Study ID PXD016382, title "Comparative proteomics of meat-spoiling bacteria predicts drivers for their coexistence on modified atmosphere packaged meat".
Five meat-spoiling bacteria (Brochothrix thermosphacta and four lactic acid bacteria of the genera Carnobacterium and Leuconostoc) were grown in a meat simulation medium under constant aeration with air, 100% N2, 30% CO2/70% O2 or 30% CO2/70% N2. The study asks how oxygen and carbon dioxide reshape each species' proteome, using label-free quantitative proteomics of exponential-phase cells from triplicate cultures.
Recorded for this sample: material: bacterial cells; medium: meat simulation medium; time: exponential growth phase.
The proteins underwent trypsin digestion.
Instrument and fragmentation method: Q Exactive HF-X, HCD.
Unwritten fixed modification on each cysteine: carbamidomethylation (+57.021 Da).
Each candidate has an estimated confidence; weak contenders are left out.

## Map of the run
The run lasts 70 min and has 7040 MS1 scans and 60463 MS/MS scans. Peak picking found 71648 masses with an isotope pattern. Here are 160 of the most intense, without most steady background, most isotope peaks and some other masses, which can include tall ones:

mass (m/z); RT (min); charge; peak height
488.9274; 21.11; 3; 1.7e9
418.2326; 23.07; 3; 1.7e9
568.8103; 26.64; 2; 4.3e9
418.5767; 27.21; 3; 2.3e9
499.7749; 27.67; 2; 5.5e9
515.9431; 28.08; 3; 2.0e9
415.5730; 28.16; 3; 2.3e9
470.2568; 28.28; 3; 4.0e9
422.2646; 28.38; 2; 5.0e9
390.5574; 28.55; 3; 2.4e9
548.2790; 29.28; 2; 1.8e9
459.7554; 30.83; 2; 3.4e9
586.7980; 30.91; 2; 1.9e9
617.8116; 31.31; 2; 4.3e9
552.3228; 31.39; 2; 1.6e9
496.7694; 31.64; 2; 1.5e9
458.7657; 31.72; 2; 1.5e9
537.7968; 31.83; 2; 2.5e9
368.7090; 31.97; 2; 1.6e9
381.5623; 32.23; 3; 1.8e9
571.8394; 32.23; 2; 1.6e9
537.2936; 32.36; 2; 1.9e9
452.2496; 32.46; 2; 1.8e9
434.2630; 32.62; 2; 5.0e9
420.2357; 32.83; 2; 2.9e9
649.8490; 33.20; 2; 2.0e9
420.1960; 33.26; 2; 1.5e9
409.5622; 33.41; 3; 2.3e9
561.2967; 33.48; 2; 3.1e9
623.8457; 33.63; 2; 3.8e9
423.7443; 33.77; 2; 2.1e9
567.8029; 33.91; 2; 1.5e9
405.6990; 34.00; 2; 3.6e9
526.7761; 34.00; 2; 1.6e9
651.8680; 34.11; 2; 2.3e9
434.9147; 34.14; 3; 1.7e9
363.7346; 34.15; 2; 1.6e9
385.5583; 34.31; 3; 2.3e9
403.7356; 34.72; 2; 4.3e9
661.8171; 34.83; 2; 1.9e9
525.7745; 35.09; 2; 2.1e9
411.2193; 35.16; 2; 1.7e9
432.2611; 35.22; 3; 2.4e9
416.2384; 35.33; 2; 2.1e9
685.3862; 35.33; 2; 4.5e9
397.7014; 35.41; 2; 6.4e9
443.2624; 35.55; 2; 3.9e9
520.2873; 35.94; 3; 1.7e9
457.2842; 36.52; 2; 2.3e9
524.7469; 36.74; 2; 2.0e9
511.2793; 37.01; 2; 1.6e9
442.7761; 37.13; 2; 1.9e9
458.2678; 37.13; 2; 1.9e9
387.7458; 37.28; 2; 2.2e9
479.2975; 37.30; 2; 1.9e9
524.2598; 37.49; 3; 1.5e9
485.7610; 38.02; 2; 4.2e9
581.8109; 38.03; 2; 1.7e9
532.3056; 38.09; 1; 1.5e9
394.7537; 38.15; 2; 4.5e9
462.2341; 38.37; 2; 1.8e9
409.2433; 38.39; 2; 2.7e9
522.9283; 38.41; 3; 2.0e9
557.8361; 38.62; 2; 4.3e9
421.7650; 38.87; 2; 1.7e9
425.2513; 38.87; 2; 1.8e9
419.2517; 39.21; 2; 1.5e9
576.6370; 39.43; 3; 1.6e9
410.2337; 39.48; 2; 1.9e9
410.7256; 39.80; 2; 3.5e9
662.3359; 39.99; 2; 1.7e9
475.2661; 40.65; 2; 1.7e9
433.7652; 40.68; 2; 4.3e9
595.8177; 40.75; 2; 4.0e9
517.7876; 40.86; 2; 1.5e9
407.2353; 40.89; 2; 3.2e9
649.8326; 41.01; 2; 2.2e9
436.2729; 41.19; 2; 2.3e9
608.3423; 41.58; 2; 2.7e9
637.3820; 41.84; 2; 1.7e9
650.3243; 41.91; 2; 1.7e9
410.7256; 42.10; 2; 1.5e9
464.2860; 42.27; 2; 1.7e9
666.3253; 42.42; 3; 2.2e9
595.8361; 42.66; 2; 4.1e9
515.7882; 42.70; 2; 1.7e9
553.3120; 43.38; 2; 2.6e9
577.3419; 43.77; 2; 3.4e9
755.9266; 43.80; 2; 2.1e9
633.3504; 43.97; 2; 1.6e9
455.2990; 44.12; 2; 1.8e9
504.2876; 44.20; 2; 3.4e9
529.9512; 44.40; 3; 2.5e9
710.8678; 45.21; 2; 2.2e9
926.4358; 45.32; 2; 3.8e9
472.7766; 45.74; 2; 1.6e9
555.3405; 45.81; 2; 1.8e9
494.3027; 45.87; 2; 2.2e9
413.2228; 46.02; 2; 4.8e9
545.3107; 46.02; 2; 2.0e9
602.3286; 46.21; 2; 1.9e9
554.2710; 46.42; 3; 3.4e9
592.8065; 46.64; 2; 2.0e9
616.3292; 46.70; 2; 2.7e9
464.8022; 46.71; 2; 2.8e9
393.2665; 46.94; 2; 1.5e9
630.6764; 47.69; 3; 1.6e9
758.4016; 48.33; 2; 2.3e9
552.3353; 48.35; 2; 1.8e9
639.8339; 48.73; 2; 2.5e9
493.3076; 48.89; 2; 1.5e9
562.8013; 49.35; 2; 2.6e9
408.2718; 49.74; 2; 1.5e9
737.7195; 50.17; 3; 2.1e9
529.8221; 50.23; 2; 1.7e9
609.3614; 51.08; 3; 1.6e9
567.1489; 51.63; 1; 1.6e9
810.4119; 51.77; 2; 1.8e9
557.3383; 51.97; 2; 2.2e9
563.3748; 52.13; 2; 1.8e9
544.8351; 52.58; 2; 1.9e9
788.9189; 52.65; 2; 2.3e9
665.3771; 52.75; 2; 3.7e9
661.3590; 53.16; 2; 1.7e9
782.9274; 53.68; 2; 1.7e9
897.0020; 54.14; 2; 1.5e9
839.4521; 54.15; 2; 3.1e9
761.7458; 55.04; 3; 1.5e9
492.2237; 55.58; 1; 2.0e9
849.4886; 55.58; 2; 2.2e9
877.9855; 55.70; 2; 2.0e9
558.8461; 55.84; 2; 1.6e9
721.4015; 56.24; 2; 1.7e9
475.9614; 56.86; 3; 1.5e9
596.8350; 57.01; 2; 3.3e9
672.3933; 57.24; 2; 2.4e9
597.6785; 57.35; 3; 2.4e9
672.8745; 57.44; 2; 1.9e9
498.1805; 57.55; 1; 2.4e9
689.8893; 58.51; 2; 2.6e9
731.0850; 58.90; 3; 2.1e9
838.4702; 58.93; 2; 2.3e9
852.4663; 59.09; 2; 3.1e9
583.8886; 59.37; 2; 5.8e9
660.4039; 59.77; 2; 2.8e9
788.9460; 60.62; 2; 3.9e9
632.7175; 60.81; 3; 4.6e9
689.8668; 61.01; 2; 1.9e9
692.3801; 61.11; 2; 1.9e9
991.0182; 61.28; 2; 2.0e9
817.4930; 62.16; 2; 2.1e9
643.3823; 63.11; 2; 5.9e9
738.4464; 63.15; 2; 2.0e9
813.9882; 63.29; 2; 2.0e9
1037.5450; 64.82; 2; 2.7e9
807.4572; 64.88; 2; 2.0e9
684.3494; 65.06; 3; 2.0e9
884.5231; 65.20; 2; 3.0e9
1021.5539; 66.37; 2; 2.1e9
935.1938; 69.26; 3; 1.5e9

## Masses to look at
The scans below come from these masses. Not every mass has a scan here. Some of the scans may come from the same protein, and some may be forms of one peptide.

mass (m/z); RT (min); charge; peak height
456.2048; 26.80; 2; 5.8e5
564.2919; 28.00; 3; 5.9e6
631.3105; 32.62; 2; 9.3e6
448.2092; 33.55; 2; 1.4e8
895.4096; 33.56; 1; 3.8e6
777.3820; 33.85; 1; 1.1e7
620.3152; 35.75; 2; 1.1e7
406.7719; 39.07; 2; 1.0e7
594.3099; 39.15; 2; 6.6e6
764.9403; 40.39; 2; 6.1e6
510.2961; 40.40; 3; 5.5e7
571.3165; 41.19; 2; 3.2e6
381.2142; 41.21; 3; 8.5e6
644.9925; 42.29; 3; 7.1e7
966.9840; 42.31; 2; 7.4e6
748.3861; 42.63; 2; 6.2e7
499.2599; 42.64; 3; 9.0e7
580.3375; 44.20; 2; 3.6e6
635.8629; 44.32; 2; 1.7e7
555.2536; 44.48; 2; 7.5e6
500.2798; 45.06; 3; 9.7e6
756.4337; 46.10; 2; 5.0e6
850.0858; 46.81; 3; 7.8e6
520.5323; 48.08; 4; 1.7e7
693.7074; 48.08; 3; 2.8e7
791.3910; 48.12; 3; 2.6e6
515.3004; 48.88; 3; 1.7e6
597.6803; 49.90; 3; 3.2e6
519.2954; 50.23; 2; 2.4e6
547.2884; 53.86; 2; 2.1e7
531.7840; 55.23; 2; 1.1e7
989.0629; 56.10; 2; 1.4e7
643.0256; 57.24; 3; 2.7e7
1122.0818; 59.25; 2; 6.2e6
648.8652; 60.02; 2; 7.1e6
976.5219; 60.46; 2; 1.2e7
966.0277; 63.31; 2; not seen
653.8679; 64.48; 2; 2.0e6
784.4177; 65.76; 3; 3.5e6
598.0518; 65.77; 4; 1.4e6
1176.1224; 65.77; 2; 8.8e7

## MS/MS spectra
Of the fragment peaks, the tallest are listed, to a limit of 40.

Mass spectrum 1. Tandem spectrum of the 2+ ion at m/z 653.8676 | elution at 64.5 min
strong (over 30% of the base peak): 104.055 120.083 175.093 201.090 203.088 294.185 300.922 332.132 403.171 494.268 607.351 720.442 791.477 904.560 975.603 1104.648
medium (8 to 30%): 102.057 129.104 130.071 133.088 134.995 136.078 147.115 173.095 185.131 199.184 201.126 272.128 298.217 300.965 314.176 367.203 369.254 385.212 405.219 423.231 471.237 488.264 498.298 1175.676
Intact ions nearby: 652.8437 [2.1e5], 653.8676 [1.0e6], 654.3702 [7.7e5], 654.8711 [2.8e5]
Peptide call: MAEALAILAEFK
Posterior probability: 99%
Ions assigned:
mz,ion
147.12,y1
294.19,y2
423.23,y3
494.27,y4
607.35,y5
720.44,y6
791.48,y7
904.56,y8
975.60,y9
1104.65,y10
1175.68,y11
203.09,b2
332.13,b3
403.17,b4
129.10,y1-H2O
405.22,y3-H2O
175.09,a2
173.10,int(AE-CO)
185.13,int(AL)
201.09,int(AE)
272.13,int(AEA)
298.22,int(LAI)
314.18,int(EAL)
369.25,int(ALAI)
385.21,int(AEAL)
102.06,Imm-E
104.06,Imm-M
120.08,Imm-F

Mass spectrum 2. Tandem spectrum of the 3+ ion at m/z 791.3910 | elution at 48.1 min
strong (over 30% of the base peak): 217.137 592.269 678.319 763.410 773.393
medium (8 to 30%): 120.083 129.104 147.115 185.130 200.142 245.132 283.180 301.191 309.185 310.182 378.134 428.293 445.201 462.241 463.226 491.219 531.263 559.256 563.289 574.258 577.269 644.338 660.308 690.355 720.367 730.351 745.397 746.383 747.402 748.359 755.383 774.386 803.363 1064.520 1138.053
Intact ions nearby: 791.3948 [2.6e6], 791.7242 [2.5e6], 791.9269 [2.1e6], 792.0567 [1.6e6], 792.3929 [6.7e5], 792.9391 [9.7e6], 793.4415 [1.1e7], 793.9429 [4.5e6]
Peptide call: PFDETMRYDFGDDLNKPAIK
Posterior probability: 60%
Ions assigned:
mz,ion
147.12,y1
428.29,y4
1064.52,y18++
1138.05,y19++
245.13,b2
129.10,y1-H2O
217.14,a2
120.08,Imm-F

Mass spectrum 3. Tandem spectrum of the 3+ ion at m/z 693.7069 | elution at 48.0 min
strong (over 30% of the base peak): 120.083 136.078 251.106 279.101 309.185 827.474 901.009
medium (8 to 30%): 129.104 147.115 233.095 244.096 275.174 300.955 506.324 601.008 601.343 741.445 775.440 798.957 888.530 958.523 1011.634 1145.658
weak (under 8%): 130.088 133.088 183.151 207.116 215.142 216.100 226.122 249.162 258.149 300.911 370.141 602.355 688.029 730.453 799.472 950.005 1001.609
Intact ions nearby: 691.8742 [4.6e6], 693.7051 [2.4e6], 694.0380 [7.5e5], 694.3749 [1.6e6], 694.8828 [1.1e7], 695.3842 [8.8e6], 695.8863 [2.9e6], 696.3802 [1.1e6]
Peptide call: YDFGDDLNKPAIKDVLQK
Posterior probability: 99%
Ions assigned:
mz,ion
147.12,y1
275.17,y2
602.36,y5
730.45,y6
1011.63,y9
506.32,y9++
741.45,y13++
798.96,y14++
827.47,y15++
901.01,y16++
601.01,y16+++
958.52,y17++
279.10,b2
129.10,y1-H2O
130.09,y1-NH3
258.15,y2-NH3
950.01,y17-NH3++
251.11,a2
688.03,precursor-NH3+++
120.08,Imm-F
136.08,Imm-Y
601.34,y16+++ 13C

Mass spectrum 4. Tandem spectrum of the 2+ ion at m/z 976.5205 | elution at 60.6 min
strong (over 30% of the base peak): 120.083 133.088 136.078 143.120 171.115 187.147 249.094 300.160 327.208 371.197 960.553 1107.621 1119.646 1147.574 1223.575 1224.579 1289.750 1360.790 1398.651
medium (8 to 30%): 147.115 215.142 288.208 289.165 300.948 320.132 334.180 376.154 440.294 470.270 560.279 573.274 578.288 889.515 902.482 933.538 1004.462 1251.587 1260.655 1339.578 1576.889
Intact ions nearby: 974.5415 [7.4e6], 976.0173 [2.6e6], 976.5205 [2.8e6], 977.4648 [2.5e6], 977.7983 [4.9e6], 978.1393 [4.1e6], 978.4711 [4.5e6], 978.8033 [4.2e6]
Peptide call: LTYAEILNMTDGQVLGGR picked at isotope +1
Posterior probability: 80%
Ions assigned:
mz,ion
289.17,y3
902.48,y9
1147.57,y11
1260.66,y12
215.14,b2
578.29,b5
560.28,b5-H2O
187.15,a2
136.08,Imm-Y

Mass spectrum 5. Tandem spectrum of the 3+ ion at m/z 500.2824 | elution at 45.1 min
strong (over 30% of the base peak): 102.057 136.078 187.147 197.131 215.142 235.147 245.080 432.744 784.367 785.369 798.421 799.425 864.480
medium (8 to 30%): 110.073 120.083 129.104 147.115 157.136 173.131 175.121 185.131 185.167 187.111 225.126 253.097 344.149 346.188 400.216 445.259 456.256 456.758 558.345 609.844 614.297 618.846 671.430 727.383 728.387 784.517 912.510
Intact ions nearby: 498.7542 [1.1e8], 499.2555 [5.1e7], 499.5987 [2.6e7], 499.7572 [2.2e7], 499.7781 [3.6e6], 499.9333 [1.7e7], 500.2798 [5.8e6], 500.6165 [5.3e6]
Peptide call: YVEADHLIIVGNR
Posterior probability: 90%
Ions assigned:
mz,ion
175.12,y1
346.19,y3
445.26,y4
558.35,y5
671.43,y6
784.52,y7
618.85,y11++
609.84,y11-H2O++
235.15,a2
102.06,Imm-E
110.07,Imm-H
136.08,Imm-Y

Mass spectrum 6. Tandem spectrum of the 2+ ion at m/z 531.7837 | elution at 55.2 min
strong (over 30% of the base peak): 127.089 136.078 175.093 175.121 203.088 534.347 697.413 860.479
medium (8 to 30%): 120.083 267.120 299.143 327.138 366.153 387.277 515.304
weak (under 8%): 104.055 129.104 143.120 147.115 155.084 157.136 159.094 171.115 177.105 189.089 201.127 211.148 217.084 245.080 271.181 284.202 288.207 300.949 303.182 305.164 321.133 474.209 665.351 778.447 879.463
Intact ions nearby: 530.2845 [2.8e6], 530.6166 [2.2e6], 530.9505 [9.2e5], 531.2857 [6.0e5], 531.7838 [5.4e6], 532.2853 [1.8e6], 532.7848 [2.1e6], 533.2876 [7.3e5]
Peptide call: AMYYFVLR
Posterior probability: 99%
Ions assigned:
mz,ion
175.12,y1
288.21,y2
387.28,y3
534.35,y4
697.41,y5
860.48,y6
203.09,b2
366.15,b3
271.18,y2-NH3
175.09,a2
299.14,int(YY-CO)
327.14,int(YY)
474.21,int(YYF)
104.06,Imm-M
120.08,Imm-F
136.08,Imm-Y

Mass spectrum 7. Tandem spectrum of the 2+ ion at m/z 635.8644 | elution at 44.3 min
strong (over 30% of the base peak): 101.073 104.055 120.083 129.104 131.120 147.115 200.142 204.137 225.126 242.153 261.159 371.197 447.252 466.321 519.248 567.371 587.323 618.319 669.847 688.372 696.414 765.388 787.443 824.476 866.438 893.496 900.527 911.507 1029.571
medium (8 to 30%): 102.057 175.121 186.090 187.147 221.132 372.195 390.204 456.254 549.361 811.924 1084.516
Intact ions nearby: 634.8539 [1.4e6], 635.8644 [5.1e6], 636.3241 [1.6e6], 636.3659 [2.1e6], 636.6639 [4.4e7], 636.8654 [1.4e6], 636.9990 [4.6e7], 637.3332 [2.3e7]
Peptide call: LQEIVTPSIDR
Posterior probability: 98%
Ions assigned:
mz,ion
175.12,y1
587.32,y5
688.37,y6
787.44,y7
900.53,y8
1029.57,y9
242.15,b2
371.20,b3
225.13,b2-NH3
101.07,Imm-Q
102.06,Imm-E

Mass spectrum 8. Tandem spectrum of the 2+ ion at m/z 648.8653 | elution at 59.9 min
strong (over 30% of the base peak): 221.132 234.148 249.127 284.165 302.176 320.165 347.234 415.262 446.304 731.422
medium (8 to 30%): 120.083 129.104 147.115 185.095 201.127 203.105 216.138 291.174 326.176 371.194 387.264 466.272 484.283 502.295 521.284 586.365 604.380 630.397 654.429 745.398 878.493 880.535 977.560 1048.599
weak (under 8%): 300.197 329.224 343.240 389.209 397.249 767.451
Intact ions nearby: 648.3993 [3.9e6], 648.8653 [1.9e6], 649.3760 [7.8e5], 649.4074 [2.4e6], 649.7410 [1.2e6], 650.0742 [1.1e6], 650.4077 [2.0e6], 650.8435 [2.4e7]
Peptide call: TFAVFPIGSVMK
Posterior probability: 99%
Ions assigned:
mz,ion
147.12,y1
521.28,y5
731.42,y7
878.49,y8
977.56,y9
1048.60,y10
249.13,b2
320.17,b3
129.10,y1-H2O
221.13,a2
120.08,Imm-F

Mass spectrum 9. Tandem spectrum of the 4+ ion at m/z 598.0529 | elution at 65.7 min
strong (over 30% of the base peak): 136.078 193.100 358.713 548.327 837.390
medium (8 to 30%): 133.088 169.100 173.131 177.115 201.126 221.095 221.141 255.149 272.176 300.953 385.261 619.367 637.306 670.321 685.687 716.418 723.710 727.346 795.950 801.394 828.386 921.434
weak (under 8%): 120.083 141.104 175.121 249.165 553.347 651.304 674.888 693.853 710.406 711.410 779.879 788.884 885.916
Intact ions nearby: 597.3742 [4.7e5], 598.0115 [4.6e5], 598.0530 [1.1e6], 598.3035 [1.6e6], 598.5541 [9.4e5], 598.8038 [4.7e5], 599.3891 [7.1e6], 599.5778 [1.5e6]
Peptide call: GYNPTGQIVGYLLSGDPAYIPR plus a calcium ion in place of two protons (+37.947 Da), site not determined
Posterior probability: 40%
Ions assigned:
mz,ion
175.12,y1
272.18,y2
385.26,y3
548.33,y4
619.37,y5
716.42,y6
358.71,y6++
221.10,b2
255.15,y2-NH3
193.10,a2
141.10,int(PA-CO)
169.10,int(PA)
173.13,int(LS-CO)
201.13,int(LS)
136.08,Imm-Y

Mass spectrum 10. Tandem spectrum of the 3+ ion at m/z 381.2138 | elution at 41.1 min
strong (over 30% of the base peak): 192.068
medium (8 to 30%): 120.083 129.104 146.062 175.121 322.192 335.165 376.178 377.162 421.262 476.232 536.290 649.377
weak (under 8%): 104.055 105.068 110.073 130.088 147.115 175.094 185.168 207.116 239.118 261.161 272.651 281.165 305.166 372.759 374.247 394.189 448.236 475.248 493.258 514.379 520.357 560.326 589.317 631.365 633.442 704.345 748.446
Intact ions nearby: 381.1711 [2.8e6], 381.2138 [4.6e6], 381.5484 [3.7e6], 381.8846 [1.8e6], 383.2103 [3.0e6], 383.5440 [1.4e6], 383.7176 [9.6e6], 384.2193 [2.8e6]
Peptide call: QQHVIDVFR
Posterior probability: 99%
Ions assigned:
mz,ion
175.12,y1
322.19,y2
421.26,y3
536.29,y4
649.38,y5
748.45,y6
394.19,b3
493.26,b4
305.17,y2-NH3
631.37,y5-H2O
239.12,b2-H2O
376.18,b3-H2O
377.16,b3-NH3
475.25,b4-H2O
476.23,b4-NH3
589.32,b5-NH3
704.35,b6-NH3
110.07,Imm-H
120.08,Imm-F

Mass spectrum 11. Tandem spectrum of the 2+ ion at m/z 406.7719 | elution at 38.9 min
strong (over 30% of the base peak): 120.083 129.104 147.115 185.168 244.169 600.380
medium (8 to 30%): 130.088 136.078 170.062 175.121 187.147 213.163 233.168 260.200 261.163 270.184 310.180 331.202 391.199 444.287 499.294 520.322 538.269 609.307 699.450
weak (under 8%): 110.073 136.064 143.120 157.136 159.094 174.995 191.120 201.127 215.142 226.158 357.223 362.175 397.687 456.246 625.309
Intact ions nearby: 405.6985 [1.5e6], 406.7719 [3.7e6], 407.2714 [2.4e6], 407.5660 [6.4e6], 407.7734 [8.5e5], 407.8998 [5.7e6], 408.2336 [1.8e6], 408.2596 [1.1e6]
Peptide call: LVGVISPK
Posterior probability: 99%
Ions assigned:
mz,ion
147.12,y1
244.17,y2
331.20,y3
444.29,y4
600.38,y6
699.45,y7
213.16,b2
270.18,b3
129.10,y1-H2O
130.09,y1-NH3
226.16,y2-H2O
185.17,a2
201.13,int(IS)

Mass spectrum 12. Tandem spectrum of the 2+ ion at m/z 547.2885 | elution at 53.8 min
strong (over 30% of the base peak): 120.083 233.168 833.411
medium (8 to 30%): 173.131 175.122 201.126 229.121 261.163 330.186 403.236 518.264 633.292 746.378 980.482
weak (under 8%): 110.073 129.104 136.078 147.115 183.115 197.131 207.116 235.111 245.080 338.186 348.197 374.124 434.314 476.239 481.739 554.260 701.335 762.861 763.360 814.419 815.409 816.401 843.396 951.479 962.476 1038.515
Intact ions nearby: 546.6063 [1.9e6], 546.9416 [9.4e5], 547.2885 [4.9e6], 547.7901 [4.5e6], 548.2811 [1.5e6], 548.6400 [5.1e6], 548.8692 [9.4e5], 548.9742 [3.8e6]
Peptide call: LFSLDDIDR
Posterior probability: 99%
Ions assigned:
mz,ion
175.12,y1
403.24,y3
518.26,y4
633.29,y5
746.38,y6
833.41,y7
980.48,y8
261.16,b2
348.20,b3
962.48,y8-H2O
481.74,y8-H2O++
330.19,b3-H2O
233.17,a2
173.13,int(SL-CO)
183.12,int(SL-H2O)
201.13,int(SL)
207.12,int(FS-CO)
235.11,int(FS)
120.08,Imm-F
Likely interfering peptide: IDEEISHIFSEYR (3+, m/z 546.61): b2 229.12, y2 338.19, y4 554.26, y5 701.34, y6 814.42, y7 951.48, y8 1038.52

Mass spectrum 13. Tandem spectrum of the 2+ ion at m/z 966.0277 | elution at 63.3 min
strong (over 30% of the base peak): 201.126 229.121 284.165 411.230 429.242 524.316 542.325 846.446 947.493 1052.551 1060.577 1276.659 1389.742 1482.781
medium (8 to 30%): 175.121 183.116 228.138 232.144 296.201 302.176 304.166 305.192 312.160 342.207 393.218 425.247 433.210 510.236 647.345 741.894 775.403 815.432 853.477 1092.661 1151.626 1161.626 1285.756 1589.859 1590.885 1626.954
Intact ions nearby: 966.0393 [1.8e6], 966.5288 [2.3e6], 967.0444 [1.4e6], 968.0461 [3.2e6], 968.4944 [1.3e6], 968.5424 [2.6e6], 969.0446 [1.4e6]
Peptide call: EVISLIDTITAQTIEER
Posterior probability: 90%
Ions assigned:
mz,ion
175.12,y1
304.17,y2
433.21,y3
647.35,y5
775.40,y6
846.45,y7
947.49,y8
1060.58,y9
1161.63,y10
1276.66,y11
1389.74,y12
1589.86,y14
229.12,b2
342.21,b3
429.24,b4
542.33,b5
411.23,b4-H2O
524.32,b5-H2O
853.48,b8-H2O
201.13,a2
Likely interfering peptide: STIFPSFVGTTIAVYDGR (2+, m/z 966.02): y2 232.14, b3 302.18, y4 510.24, y10 1052.55, y11 1151.63, y14 1482.78

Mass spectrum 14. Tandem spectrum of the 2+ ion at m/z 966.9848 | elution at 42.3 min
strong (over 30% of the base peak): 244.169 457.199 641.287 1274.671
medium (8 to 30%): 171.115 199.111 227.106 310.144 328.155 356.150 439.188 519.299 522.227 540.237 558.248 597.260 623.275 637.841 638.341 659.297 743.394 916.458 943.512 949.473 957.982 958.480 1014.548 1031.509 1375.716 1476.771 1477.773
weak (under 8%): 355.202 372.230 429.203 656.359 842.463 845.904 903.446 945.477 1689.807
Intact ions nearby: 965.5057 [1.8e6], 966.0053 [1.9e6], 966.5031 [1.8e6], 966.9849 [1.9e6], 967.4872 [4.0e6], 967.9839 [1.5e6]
Peptide call: TPEETTPYATVSHFQPK
Posterior probability: 99%
Ions assigned:
mz,ion
244.17,y2
372.23,y3
519.30,y4
656.36,y5
743.39,y6
842.46,y7
943.51,y8
1014.55,y9
1274.67,y11
637.84,y11++
1375.72,y12
1476.77,y13
916.46,y16++
199.11,b2
328.16,b3
457.20,b4
558.25,b5
659.30,b6
1689.81,b15
355.20,y3-NH3
310.14,b3-H2O
439.19,b4-H2O
540.24,b5-H2O
641.29,b6-H2O
171.12,a2
429.20,a4
957.98,precursor-H2O++
227.11,int(PE)
356.15,int(PEE)
638.34,y11++ 13C
958.48,precursor-H2O++ 13C
1477.77,y13 13C

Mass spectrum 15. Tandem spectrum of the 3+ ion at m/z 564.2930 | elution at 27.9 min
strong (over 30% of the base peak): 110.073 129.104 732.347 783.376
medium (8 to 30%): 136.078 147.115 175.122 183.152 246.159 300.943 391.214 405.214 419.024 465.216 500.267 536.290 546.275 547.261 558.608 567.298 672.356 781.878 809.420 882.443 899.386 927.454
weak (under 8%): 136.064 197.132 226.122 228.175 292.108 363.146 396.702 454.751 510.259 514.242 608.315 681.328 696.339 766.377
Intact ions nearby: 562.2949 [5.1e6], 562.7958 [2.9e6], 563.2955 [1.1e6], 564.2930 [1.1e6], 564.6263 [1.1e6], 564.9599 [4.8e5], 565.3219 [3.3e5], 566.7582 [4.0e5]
Peptide call: KVAQNMHVSEGTAYR
Posterior probability: 99%
Ions assigned:
mz,ion
175.12,y1
567.30,y5
696.34,y6
783.38,y7
882.44,y8
510.26,y9++
732.35,y13++
781.88,y14++
228.18,b2
672.36,b6
809.42,b7
405.21,b7++
454.75,b8++
391.21,y3-H2O
396.70,b7-NH3++
558.61,precursor-NH3+++
110.07,Imm-H
136.08,Imm-Y

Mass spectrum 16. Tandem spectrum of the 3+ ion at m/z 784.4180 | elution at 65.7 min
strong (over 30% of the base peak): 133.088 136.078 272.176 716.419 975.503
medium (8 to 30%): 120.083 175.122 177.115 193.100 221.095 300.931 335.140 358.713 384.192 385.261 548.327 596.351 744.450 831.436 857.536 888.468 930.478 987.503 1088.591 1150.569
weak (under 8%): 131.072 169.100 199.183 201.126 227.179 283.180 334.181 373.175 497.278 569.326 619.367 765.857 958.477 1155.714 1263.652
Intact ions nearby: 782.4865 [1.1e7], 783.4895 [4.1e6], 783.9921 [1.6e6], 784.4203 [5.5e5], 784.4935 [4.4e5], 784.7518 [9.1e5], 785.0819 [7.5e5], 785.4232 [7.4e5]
Peptide call: GYNPTGQIVGYLLSGDPAYIPR
Posterior probability: 99%
Ions assigned:
mz,ion
175.12,y1
272.18,y2
385.26,y3
548.33,y4
619.37,y5
716.42,y6
358.71,y6++
888.47,y8
975.50,y9
1088.59,y10
221.10,b2
335.14,b3
930.48,b9
987.50,b10
1150.57,b11
1263.65,b12
958.48,y9-NH3
193.10,a2
169.10,int(PA)
199.18,int(LL-CO)
201.13,int(LS)
227.18,int(LL)
334.18,int(GYL)
373.18,int(LSGD)
384.19,int(PTGQ)
497.28,int(PTGQI)
596.35,int(PTGQIV)
136.08,Imm-Y

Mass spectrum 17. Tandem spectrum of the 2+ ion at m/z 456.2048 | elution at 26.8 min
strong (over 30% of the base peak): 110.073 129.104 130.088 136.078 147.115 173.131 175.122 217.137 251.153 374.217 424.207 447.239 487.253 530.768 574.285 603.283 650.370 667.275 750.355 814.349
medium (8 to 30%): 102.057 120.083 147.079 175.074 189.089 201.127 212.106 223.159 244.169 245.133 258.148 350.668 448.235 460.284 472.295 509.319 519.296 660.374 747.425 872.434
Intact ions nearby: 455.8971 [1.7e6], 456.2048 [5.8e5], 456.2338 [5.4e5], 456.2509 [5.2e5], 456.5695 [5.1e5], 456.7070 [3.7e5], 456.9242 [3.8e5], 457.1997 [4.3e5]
Peptide call: PFDETM[Oxidation]R
Posterior probability: 40%
Ions assigned:
mz,ion
175.12,y1
667.28,y5
814.35,y6
245.13,b2
217.14,a2
120.08,Imm-F

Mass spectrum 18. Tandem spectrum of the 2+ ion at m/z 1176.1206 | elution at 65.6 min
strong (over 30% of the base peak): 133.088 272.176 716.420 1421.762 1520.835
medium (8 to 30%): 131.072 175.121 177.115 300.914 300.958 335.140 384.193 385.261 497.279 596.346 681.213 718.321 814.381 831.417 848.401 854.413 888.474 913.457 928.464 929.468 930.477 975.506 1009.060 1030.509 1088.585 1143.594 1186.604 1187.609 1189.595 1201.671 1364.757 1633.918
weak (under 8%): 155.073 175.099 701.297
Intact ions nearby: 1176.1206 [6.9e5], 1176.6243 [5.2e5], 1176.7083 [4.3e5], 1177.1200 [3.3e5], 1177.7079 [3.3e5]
Same neutral mass as scan 16, in a different charge state and at about the same time. The peaks in common include that scan's b9, y1, y2, y3, y6, y8, y9 and y10.
Peptide call: GYNPTGQIVGYLLSGDPAYIPR
Posterior probability: 99%
Ions assigned:
mz,ion
175.12,y1
272.18,y2
385.26,y3
716.42,y6
888.47,y8
975.51,y9
1088.59,y10
1201.67,y11
1364.76,y12
1421.76,y13
1520.84,y14
1633.92,y15
1009.06,y19++
335.14,b3
718.32,b7
831.42,b8
930.48,b9
701.30,b7-NH3
814.38,b8-NH3
913.46,b9-NH3
384.19,int(PTGQ)
497.28,int(PTGQI)
596.35,int(PTGQIV)

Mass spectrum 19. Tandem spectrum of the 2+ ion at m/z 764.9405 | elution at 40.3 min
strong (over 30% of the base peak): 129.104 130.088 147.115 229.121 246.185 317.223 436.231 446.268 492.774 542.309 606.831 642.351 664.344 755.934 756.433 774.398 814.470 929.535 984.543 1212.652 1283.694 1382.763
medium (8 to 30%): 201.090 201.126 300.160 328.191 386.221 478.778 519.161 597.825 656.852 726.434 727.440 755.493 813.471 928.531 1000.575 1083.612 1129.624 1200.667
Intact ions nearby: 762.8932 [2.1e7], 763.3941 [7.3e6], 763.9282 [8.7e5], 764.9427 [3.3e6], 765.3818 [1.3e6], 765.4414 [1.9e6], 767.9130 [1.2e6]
Peptide call: QTRPYQPLVEAVK
Posterior probability: 99%
Ions assigned:
mz,ion
147.12,y1
246.19,y2
317.22,y3
446.27,y4
386.22,b3
774.40,b6
436.23,b7++
984.54,b8
492.77,b8++
1083.61,b9
542.31,b9++
1212.65,b10
606.83,b10++
1283.69,b11
642.35,b11++
1382.76,b12
129.10,y1-H2O
130.09,y1-NH3
597.83,b10-H2O++
755.93,precursor-H2O++
756.43,precursor-NH3++
201.09,int(EA)
201.13,int(VE-CO)
229.12,int(VE)
300.16,int(VEA)

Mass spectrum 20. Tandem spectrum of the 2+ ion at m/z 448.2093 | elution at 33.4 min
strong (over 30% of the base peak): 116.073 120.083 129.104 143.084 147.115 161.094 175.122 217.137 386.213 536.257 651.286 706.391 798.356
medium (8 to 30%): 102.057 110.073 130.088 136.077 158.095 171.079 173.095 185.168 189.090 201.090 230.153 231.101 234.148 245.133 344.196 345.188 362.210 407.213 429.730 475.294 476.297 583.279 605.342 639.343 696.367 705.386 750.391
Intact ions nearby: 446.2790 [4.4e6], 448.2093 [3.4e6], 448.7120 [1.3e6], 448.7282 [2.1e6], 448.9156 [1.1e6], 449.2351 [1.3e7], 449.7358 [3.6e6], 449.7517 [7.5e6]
Peptide call: PFDETMR
Posterior probability: 99%
Ions assigned:
mz,ion
175.12,y1
407.21,y3
536.26,y4
651.29,y5
798.36,y6
245.13,b2
158.10,y1-NH3
217.14,a2
231.10,int(ET)
102.06,Imm-E
120.08,Imm-F

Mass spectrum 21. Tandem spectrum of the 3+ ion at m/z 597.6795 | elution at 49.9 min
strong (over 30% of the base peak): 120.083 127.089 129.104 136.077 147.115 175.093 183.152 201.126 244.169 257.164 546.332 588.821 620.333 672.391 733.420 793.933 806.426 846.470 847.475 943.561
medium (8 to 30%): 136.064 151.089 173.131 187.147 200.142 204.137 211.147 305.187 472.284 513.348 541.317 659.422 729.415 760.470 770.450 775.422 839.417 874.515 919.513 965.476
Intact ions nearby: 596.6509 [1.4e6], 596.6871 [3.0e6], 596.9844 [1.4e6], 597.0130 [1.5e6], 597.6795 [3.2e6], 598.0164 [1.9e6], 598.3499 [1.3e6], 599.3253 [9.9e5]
Peptide call: KVATIQEFNTIIQTGK
Posterior probability: 99%
Ions assigned:
mz,ion
147.12,y1
204.14,y2
305.19,y3
546.33,y5
659.42,y6
760.47,y7
874.52,y8
513.35,b5
770.45,b7
129.10,y1-H2O
211.15,b2-NH3
120.08,Imm-F

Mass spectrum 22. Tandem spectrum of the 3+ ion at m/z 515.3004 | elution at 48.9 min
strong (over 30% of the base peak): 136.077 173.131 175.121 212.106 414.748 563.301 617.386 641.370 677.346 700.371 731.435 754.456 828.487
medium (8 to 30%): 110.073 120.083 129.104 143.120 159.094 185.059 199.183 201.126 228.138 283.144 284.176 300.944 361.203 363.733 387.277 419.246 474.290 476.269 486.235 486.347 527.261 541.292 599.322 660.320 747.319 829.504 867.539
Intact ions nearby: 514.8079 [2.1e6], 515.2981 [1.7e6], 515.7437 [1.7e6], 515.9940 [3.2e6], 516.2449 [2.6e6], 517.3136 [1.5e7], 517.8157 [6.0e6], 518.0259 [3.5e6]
Peptide call: LLREEILNSGPFR
Posterior probability: 99%
Ions assigned:
mz,ion
175.12,y1
419.25,y3
476.27,y4
563.30,y5
677.35,y6
641.37,b5
754.46,b6
867.54,b7
660.32,y6-NH3
199.18,a2
120.08,Imm-F

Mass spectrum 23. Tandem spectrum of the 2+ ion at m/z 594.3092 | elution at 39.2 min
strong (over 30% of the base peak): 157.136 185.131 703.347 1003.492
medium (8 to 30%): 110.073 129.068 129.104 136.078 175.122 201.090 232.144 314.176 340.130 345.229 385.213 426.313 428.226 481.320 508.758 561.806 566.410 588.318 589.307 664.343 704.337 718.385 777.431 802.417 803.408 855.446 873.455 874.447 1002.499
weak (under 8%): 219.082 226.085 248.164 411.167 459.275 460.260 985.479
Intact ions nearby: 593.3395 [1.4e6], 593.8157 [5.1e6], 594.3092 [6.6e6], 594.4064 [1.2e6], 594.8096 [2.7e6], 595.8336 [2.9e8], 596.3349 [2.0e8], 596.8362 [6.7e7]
Peptide call: GIPCVAVGGSNR picked at isotope +1
Posterior probability: 50%
Ions assigned:
mz,ion
175.12,y1
589.31,y6
508.76,y10++

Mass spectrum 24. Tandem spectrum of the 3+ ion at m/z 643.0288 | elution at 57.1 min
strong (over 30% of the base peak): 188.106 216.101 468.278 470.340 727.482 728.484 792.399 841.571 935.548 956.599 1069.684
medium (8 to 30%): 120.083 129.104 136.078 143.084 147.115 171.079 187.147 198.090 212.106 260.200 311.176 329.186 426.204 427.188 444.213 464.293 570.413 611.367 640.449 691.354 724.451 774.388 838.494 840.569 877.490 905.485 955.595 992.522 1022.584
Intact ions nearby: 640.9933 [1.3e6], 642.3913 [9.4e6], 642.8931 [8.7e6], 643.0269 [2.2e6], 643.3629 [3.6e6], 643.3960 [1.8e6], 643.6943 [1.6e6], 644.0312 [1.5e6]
Peptide call: IREYETISPNIFFAVK
Posterior probability: 90%
Ions assigned:
mz,ion
147.12,y1
464.29,y4
611.37,y5
724.45,y6
838.49,y7
935.55,y8
468.28,y8++
1022.58,y9
691.35,b5
792.40,b6
905.49,b7
992.52,b8
129.10,y1-H2O
774.39,b6-H2O
877.49,a7
120.08,Imm-F
136.08,Imm-Y
Likely interfering peptide: NTLDLSAVPILK (2+, m/z 642.39): b2 216.10, y2 260.20, b3 329.19, b4 444.21, y4 470.34, y6 640.45, y7 727.48, y8 840.57, y9 955.60

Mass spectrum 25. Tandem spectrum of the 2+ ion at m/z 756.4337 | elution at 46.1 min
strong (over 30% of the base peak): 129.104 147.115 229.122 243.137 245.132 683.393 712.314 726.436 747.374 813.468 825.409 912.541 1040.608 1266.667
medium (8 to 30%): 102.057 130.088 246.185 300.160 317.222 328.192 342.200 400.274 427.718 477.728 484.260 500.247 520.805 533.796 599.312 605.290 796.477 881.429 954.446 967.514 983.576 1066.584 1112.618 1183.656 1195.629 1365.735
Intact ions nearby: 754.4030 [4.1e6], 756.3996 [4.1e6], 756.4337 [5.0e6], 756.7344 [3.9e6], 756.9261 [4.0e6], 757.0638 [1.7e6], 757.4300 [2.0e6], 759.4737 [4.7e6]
Relative to scan 19, the neutral mass is about 17.01 Da lighter. Recurring here: that scan's y1, y2 and y3. Shifted by that mass, divided by the ion's charge: that scan's b7++ to 427.72, b8 to 967.51, b8++ to 484.26, b9 to 1066.58, b9++ to 533.80.
Peptide call: [Gln->pyro-Glu]-QTRPYQPLVEAVK
Posterior probability: 90%
Ions assigned:
mz,ion
147.12,y1
246.19,y2
317.22,y3
427.72,b7++
967.51,b8
484.26,b8++
1066.58,b9
533.80,b9++
1195.63,b10
1266.67,b11
1365.74,b12
129.10,y1-H2O
130.09,y1-NH3
300.16,int(VEA)
102.06,Imm-E
Likely interfering peptide: EVVAEAVSPAAAAAVR (2+, m/z 755.92): b2 229.12, b3 328.19, b6 599.31, y8 726.44, y9 813.47, y10 912.54, y11 983.58, y12 1112.62, y13 1183.66

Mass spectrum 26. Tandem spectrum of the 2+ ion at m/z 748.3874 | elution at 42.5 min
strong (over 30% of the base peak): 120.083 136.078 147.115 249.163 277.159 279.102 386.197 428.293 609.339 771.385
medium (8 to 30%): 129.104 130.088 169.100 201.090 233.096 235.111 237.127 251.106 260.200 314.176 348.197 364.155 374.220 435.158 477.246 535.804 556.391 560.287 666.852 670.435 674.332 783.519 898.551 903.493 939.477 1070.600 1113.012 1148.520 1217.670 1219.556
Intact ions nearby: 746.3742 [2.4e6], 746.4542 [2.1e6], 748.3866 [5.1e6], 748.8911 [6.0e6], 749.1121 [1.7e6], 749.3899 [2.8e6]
Relative to scan 3, this peptide measures about 583.34 Da lighter. Recurring here: that scan's b2 and y1. Shifted by that mass, divided by the ion's charge: that scan's y9 to 428.29 (y4 here), y15++ to 535.80 (y10++ here), y16++ to 609.34 (y11++ here), y17++ to 666.85 (y12++ here).
Peptide call: YDFGDDLNKPAIK
Posterior probability: 99%
Ions assigned:
mz,ion
147.12,y1
260.20,y2
428.29,y4
556.39,y5
670.44,y6
783.52,y7
898.55,y8
1070.60,y10
535.80,y10++
1217.67,y11
609.34,y11++
666.85,y12++
279.10,b2
129.10,y1-H2O
130.09,y1-NH3
1219.56,b11-NH3
251.11,a2
169.10,int(PA)
435.16,int(DFGD)
120.08,Imm-F
136.08,Imm-Y

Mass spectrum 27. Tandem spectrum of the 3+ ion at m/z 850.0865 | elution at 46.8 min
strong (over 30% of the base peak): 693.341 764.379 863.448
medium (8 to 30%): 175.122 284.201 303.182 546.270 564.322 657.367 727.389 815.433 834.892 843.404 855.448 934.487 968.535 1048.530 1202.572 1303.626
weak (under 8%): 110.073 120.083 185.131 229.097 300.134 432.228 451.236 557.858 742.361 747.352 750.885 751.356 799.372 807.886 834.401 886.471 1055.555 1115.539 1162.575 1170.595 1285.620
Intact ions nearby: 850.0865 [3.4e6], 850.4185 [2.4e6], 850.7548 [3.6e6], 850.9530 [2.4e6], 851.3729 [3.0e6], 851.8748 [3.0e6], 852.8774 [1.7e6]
Peptide call: LAEHLYQLSDDTNNAVAFNEQR
Posterior probability: 99%
Ions assigned:
mz,ion
175.12,y1
303.18,y2
432.23,y3
546.27,y4
693.34,y5
764.38,y6
863.45,y7
934.49,y8
1048.53,y9
1162.58,y10
185.13,b2
451.24,b4
564.32,b5
727.39,b6
855.45,b7
968.54,b8
1170.60,b10
1285.62,b11
807.89,b14++
843.40,b15++
747.35,y6-NH3
799.37,b14-NH3++
834.40,b15-H2O++
834.89,b15-NH3++
229.10,int(NN)
300.13,int(NNA)
110.07,Imm-H
120.08,Imm-F

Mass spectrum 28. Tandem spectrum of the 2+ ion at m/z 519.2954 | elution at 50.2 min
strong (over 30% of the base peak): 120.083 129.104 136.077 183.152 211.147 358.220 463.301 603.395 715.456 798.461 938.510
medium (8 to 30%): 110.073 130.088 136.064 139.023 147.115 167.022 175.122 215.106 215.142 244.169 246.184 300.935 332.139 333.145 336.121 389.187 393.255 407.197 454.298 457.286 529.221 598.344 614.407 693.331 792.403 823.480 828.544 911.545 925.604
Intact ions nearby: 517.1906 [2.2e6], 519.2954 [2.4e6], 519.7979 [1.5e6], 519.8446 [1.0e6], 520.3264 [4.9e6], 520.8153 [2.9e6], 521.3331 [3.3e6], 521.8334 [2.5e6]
Peptide call: VN[Deamidated]GYPLFVK
Posterior probability: 99%
Ions assigned:
mz,ion
147.12,y1
246.18,y2
393.26,y3
603.40,y5
823.48,y7
938.51,y8
215.11,b2
792.40,b7
129.10,y1-H2O
130.09,y1-NH3
336.12,int(N[Deamidated]GY)
358.22,int(PLF)
457.29,int(PLFV)
120.08,Imm-F
136.08,Imm-Y

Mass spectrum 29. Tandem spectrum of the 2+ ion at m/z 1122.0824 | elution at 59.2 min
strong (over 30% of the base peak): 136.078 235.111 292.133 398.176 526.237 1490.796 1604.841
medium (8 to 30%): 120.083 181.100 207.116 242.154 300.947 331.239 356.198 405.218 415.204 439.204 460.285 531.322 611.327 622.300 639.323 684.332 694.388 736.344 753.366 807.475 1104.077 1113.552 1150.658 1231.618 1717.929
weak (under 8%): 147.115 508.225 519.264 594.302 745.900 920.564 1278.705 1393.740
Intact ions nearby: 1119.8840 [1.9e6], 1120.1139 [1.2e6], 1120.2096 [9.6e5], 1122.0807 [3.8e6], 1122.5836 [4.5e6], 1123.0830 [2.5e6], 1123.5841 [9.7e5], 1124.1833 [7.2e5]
Peptide call: SFYQINPDQTEILYAEALK
Posterior probability: 99%
Ions assigned:
mz,ion
147.12,y1
331.24,y3
460.29,y4
531.32,y5
694.39,y6
807.48,y7
920.56,y8
1150.66,y10
1278.71,y11
1393.74,y12
1490.80,y13
745.90,y13++
1604.84,y14
1717.93,y15
235.11,b2
398.18,b3
526.24,b4
639.32,b5
753.37,b6
508.23,b4-H2O
622.30,b5-NH3
736.34,b6-NH3
207.12,a2
611.33,a5
242.15,int(QI)
292.13,int(YQ)
356.20,int(QIN)
405.22,int(YQI)
439.20,int(FYQ)
519.26,int(YQIN)
684.33,int(PDQTEI)
120.08,Imm-F
136.08,Imm-Y

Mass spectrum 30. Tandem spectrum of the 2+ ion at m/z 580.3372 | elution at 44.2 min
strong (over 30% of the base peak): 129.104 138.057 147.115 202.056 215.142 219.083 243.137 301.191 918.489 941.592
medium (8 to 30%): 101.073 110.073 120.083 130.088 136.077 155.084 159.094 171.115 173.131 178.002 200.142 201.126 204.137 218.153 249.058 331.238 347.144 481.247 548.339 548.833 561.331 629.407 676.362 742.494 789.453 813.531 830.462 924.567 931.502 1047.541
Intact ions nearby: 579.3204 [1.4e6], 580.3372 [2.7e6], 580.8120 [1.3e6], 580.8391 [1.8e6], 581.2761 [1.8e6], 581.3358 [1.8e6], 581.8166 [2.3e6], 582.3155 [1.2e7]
Peptide call: AM[Oxidation]QAINAILAK
Posterior probability: 99%
Ions assigned:
mz,ion
147.12,y1
218.15,y2
331.24,y3
629.41,y6
742.49,y7
813.53,y8
941.59,y9
219.08,b2
347.14,b3
129.10,y1-H2O
130.09,y1-NH3
200.14,y2-H2O
201.13,y2-NH3
924.57,y9-NH3
155.08,b2-CH4SO
548.34,precursor-CH4SO++
101.07,Imm-Q

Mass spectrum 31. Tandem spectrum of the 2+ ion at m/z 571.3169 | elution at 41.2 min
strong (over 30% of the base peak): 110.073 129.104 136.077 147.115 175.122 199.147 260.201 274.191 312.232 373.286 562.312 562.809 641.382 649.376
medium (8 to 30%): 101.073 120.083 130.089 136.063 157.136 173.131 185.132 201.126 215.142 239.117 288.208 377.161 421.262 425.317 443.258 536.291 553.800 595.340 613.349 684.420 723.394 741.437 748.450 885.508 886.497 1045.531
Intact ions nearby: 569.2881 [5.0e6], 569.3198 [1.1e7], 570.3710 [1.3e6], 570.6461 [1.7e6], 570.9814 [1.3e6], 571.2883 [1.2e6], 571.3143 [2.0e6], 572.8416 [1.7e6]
Same neutral mass as scan 10, at another charge and at about the same time. The peaks in common include that scan's y1, y3, y4, y5 and y6.
Peptide call: QQHVIDVFR
Posterior probability: 99%
Ions assigned:
mz,ion
175.12,y1
421.26,y3
536.29,y4
649.38,y5
748.45,y6
885.51,y7
443.26,y7++
239.12,b2-H2O
377.16,b3-NH3
101.07,a1
562.31,precursor-H2O++
562.81,precursor-NH3++
110.07,Imm-H
120.08,Imm-F

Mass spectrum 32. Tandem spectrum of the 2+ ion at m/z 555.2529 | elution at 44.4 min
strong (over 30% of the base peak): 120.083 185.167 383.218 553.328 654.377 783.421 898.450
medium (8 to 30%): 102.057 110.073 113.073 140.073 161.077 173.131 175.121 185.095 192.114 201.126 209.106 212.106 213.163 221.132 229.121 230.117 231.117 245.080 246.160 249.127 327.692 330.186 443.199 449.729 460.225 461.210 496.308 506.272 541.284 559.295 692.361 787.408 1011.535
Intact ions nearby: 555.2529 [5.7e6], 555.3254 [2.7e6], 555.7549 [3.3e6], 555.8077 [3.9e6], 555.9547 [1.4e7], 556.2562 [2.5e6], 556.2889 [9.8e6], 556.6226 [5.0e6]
Peptide call: GMDNPWAYR
Posterior probability: 90%
Ions assigned:
mz,ion
175.12,y1
692.36,y5
461.21,y7++
161.08,a2

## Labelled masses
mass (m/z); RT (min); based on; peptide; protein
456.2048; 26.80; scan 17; PFDETM[Oxidation]R (only a guess); yrzL, if the peptide is right
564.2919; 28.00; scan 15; KVAQNMHVSEGTAYR; CBS domain-containing protein (A0A1D2KCF5)
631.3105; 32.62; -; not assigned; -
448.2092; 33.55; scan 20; PFDETMR; yrzL
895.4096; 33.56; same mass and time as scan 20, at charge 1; PFDETMR; yrzL
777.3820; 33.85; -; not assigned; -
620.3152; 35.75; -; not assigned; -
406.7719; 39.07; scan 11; LVGVISPK; CBS domain-containing protein (A0A1D2KCF5)
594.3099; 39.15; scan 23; GIPCVAVGGSNR picked at isotope +1 (uncertain); Putative exopolyphosphatase, Ppx (A0A1D2K261), if the peptide is right
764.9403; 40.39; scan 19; QTRPYQPLVEAVK; budA
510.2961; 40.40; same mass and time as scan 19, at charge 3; QTRPYQPLVEAVK; budA
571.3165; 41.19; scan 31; QQHVIDVFR; 23S rRNA (Uracil(1939)-C(5))-methyltransferase RlmD (A0A1D2LG05)
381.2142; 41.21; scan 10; QQHVIDVFR; 23S rRNA (Uracil(1939)-C(5))-methyltransferase RlmD (A0A1D2LG05)
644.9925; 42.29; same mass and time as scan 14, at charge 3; TPEETTPYATVSHFQPK; budA
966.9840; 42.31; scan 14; TPEETTPYATVSHFQPK; budA
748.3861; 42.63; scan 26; YDFGDDLNKPAIK; yrzL
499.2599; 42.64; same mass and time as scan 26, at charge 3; YDFGDDLNKPAIK; yrzL
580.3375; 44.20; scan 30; AM[Oxidation]QAINAILAK; 23S rRNA (Uracil(1939)-C(5))-methyltransferase RlmD (A0A1D2LG05)
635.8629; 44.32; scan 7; LQEIVTPSIDR; 23S rRNA (Uracil(1939)-C(5))-methyltransferase RlmD (A0A1D2LG05)
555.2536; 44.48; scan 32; GMDNPWAYR; 23S rRNA (Uracil(1939)-C(5))-methyltransferase RlmD (A0A1D2LG05)
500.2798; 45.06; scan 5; YVEADHLIIVGNR; CBS domain-containing protein (A0A1D2KCF5)
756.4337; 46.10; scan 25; [Gln->pyro-Glu]-QTRPYQPLVEAVK; budA
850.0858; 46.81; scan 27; LAEHLYQLSDDTNNAVAFNEQR; DUF2508 domain-containing protein (A0A1D2KGL4)
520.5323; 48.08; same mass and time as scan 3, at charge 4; YDFGDDLNKPAIKDVLQK; yrzL
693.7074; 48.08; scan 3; YDFGDDLNKPAIKDVLQK; yrzL
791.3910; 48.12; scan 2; PFDETMRYDFGDDLNKPAIK (uncertain); yrzL, if the peptide is right
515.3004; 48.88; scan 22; LLREEILNSGPFR; MerR family transcriptional regulator (A0A291C0R1)
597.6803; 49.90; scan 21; KVATIQEFNTIIQTGK; Putative thiol-disulfide oxidoreductase with thioredoxin domain (YtpP) (A0A2X0RWW7)
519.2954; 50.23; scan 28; VN[Deamidated]GYPLFVK; 23S rRNA (Uracil(1939)-C(5))-methyltransferase RlmD (A0A1D2LG05)
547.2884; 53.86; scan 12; LFSLDDIDR; MerR family transcriptional regulator (A0A291C0R1)
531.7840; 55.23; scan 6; AMYYFVLR; DUF2508 domain-containing protein (A0A1D2KGL4)
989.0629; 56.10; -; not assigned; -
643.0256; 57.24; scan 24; IREYETISPNIFFAVK; budA
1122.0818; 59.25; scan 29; SFYQINPDQTEILYAEALK; 23S rRNA (Uracil(1939)-C(5))-methyltransferase RlmD (A0A1D2LG05)
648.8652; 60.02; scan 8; TFAVFPIGSVMK; MerR family transcriptional regulator (A0A291C0R1)
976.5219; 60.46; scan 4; LTYAEILNMTDGQVLGGR picked at isotope +1 (uncertain); CBS domain-containing protein (A0A1D2KCF5), if the peptide is right
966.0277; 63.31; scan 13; EVISLIDTITAQTIEER; Putative exopolyphosphatase, Ppx (A0A1D2K261)
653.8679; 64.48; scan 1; MAEALAILAEFK; Putative exopolyphosphatase, Ppx (A0A1D2K261)
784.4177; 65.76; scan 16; GYNPTGQIVGYLLSGDPAYIPR; yrzL
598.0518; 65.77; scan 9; GYNPTGQIVGYLLSGDPAYIPR plus a calcium ion in place of two protons (+37.947 Da), site not determined (only a guess); yrzL, if the peptide is right
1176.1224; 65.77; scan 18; GYNPTGQIVGYLLSGDPAYIPR; yrzL

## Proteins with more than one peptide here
- Scans 1 and 13: 2 peptides of Putative exopolyphosphatase, Ppx (BTBSAS_90033, A0A1D2K261). These scans cover residues 54-65 and 235-251 of its 303 residues. Scan 23 may belong here too.
- Scans 3, 16, 18, 20 and 26: 4 peptides of UPF0297 protein BTBSAS_110044 (yrzL, A0A2X0QDE3). These scans cover residues 4-28 and 37-58 of its 90 residues. Scans 2, 9 and 17 may belong here too.
- Scans 5, 11 and 15: 3 peptides of CBS domain-containing protein (BTBSAS_10193, A0A1D2KCF5). These scans cover residues 25-39, 112-124 and 234-241 of its 437 residues. Scan 4 may belong here too.
- Scans 6 and 27: 2 peptides of DUF2508 domain-containing protein (BTBSAS_60040, A0A1D2KGL4). These scans cover residues 30-51 and 54-61 of its 80 residues.
- Scans 7, 10, 28, 29, 30, 31 and 32: 6 peptides of 23S rRNA (Uracil(1939)-C(5))-methyltransferase RlmD (CNY62_10250, A0A1D2LG05). These scans cover residues 30-38, 62-72, 101-109, 124-132, 174-184 and 285-303 of its 457 residues.
- Scans 8, 12 and 22: 3 peptides of MerR family transcriptional regulator (CNY62_12175, A0A291C0R1). These scans cover residues 9-20, 49-57 and 95-107 of its 119 residues.
- Scans 14, 19, 24 and 25: 3 peptides of Alpha-acetolactate decarboxylase (budA, A0A1D2KW41). These scans cover residues 70-86, 104-119 and 135-147 of its 240 residues.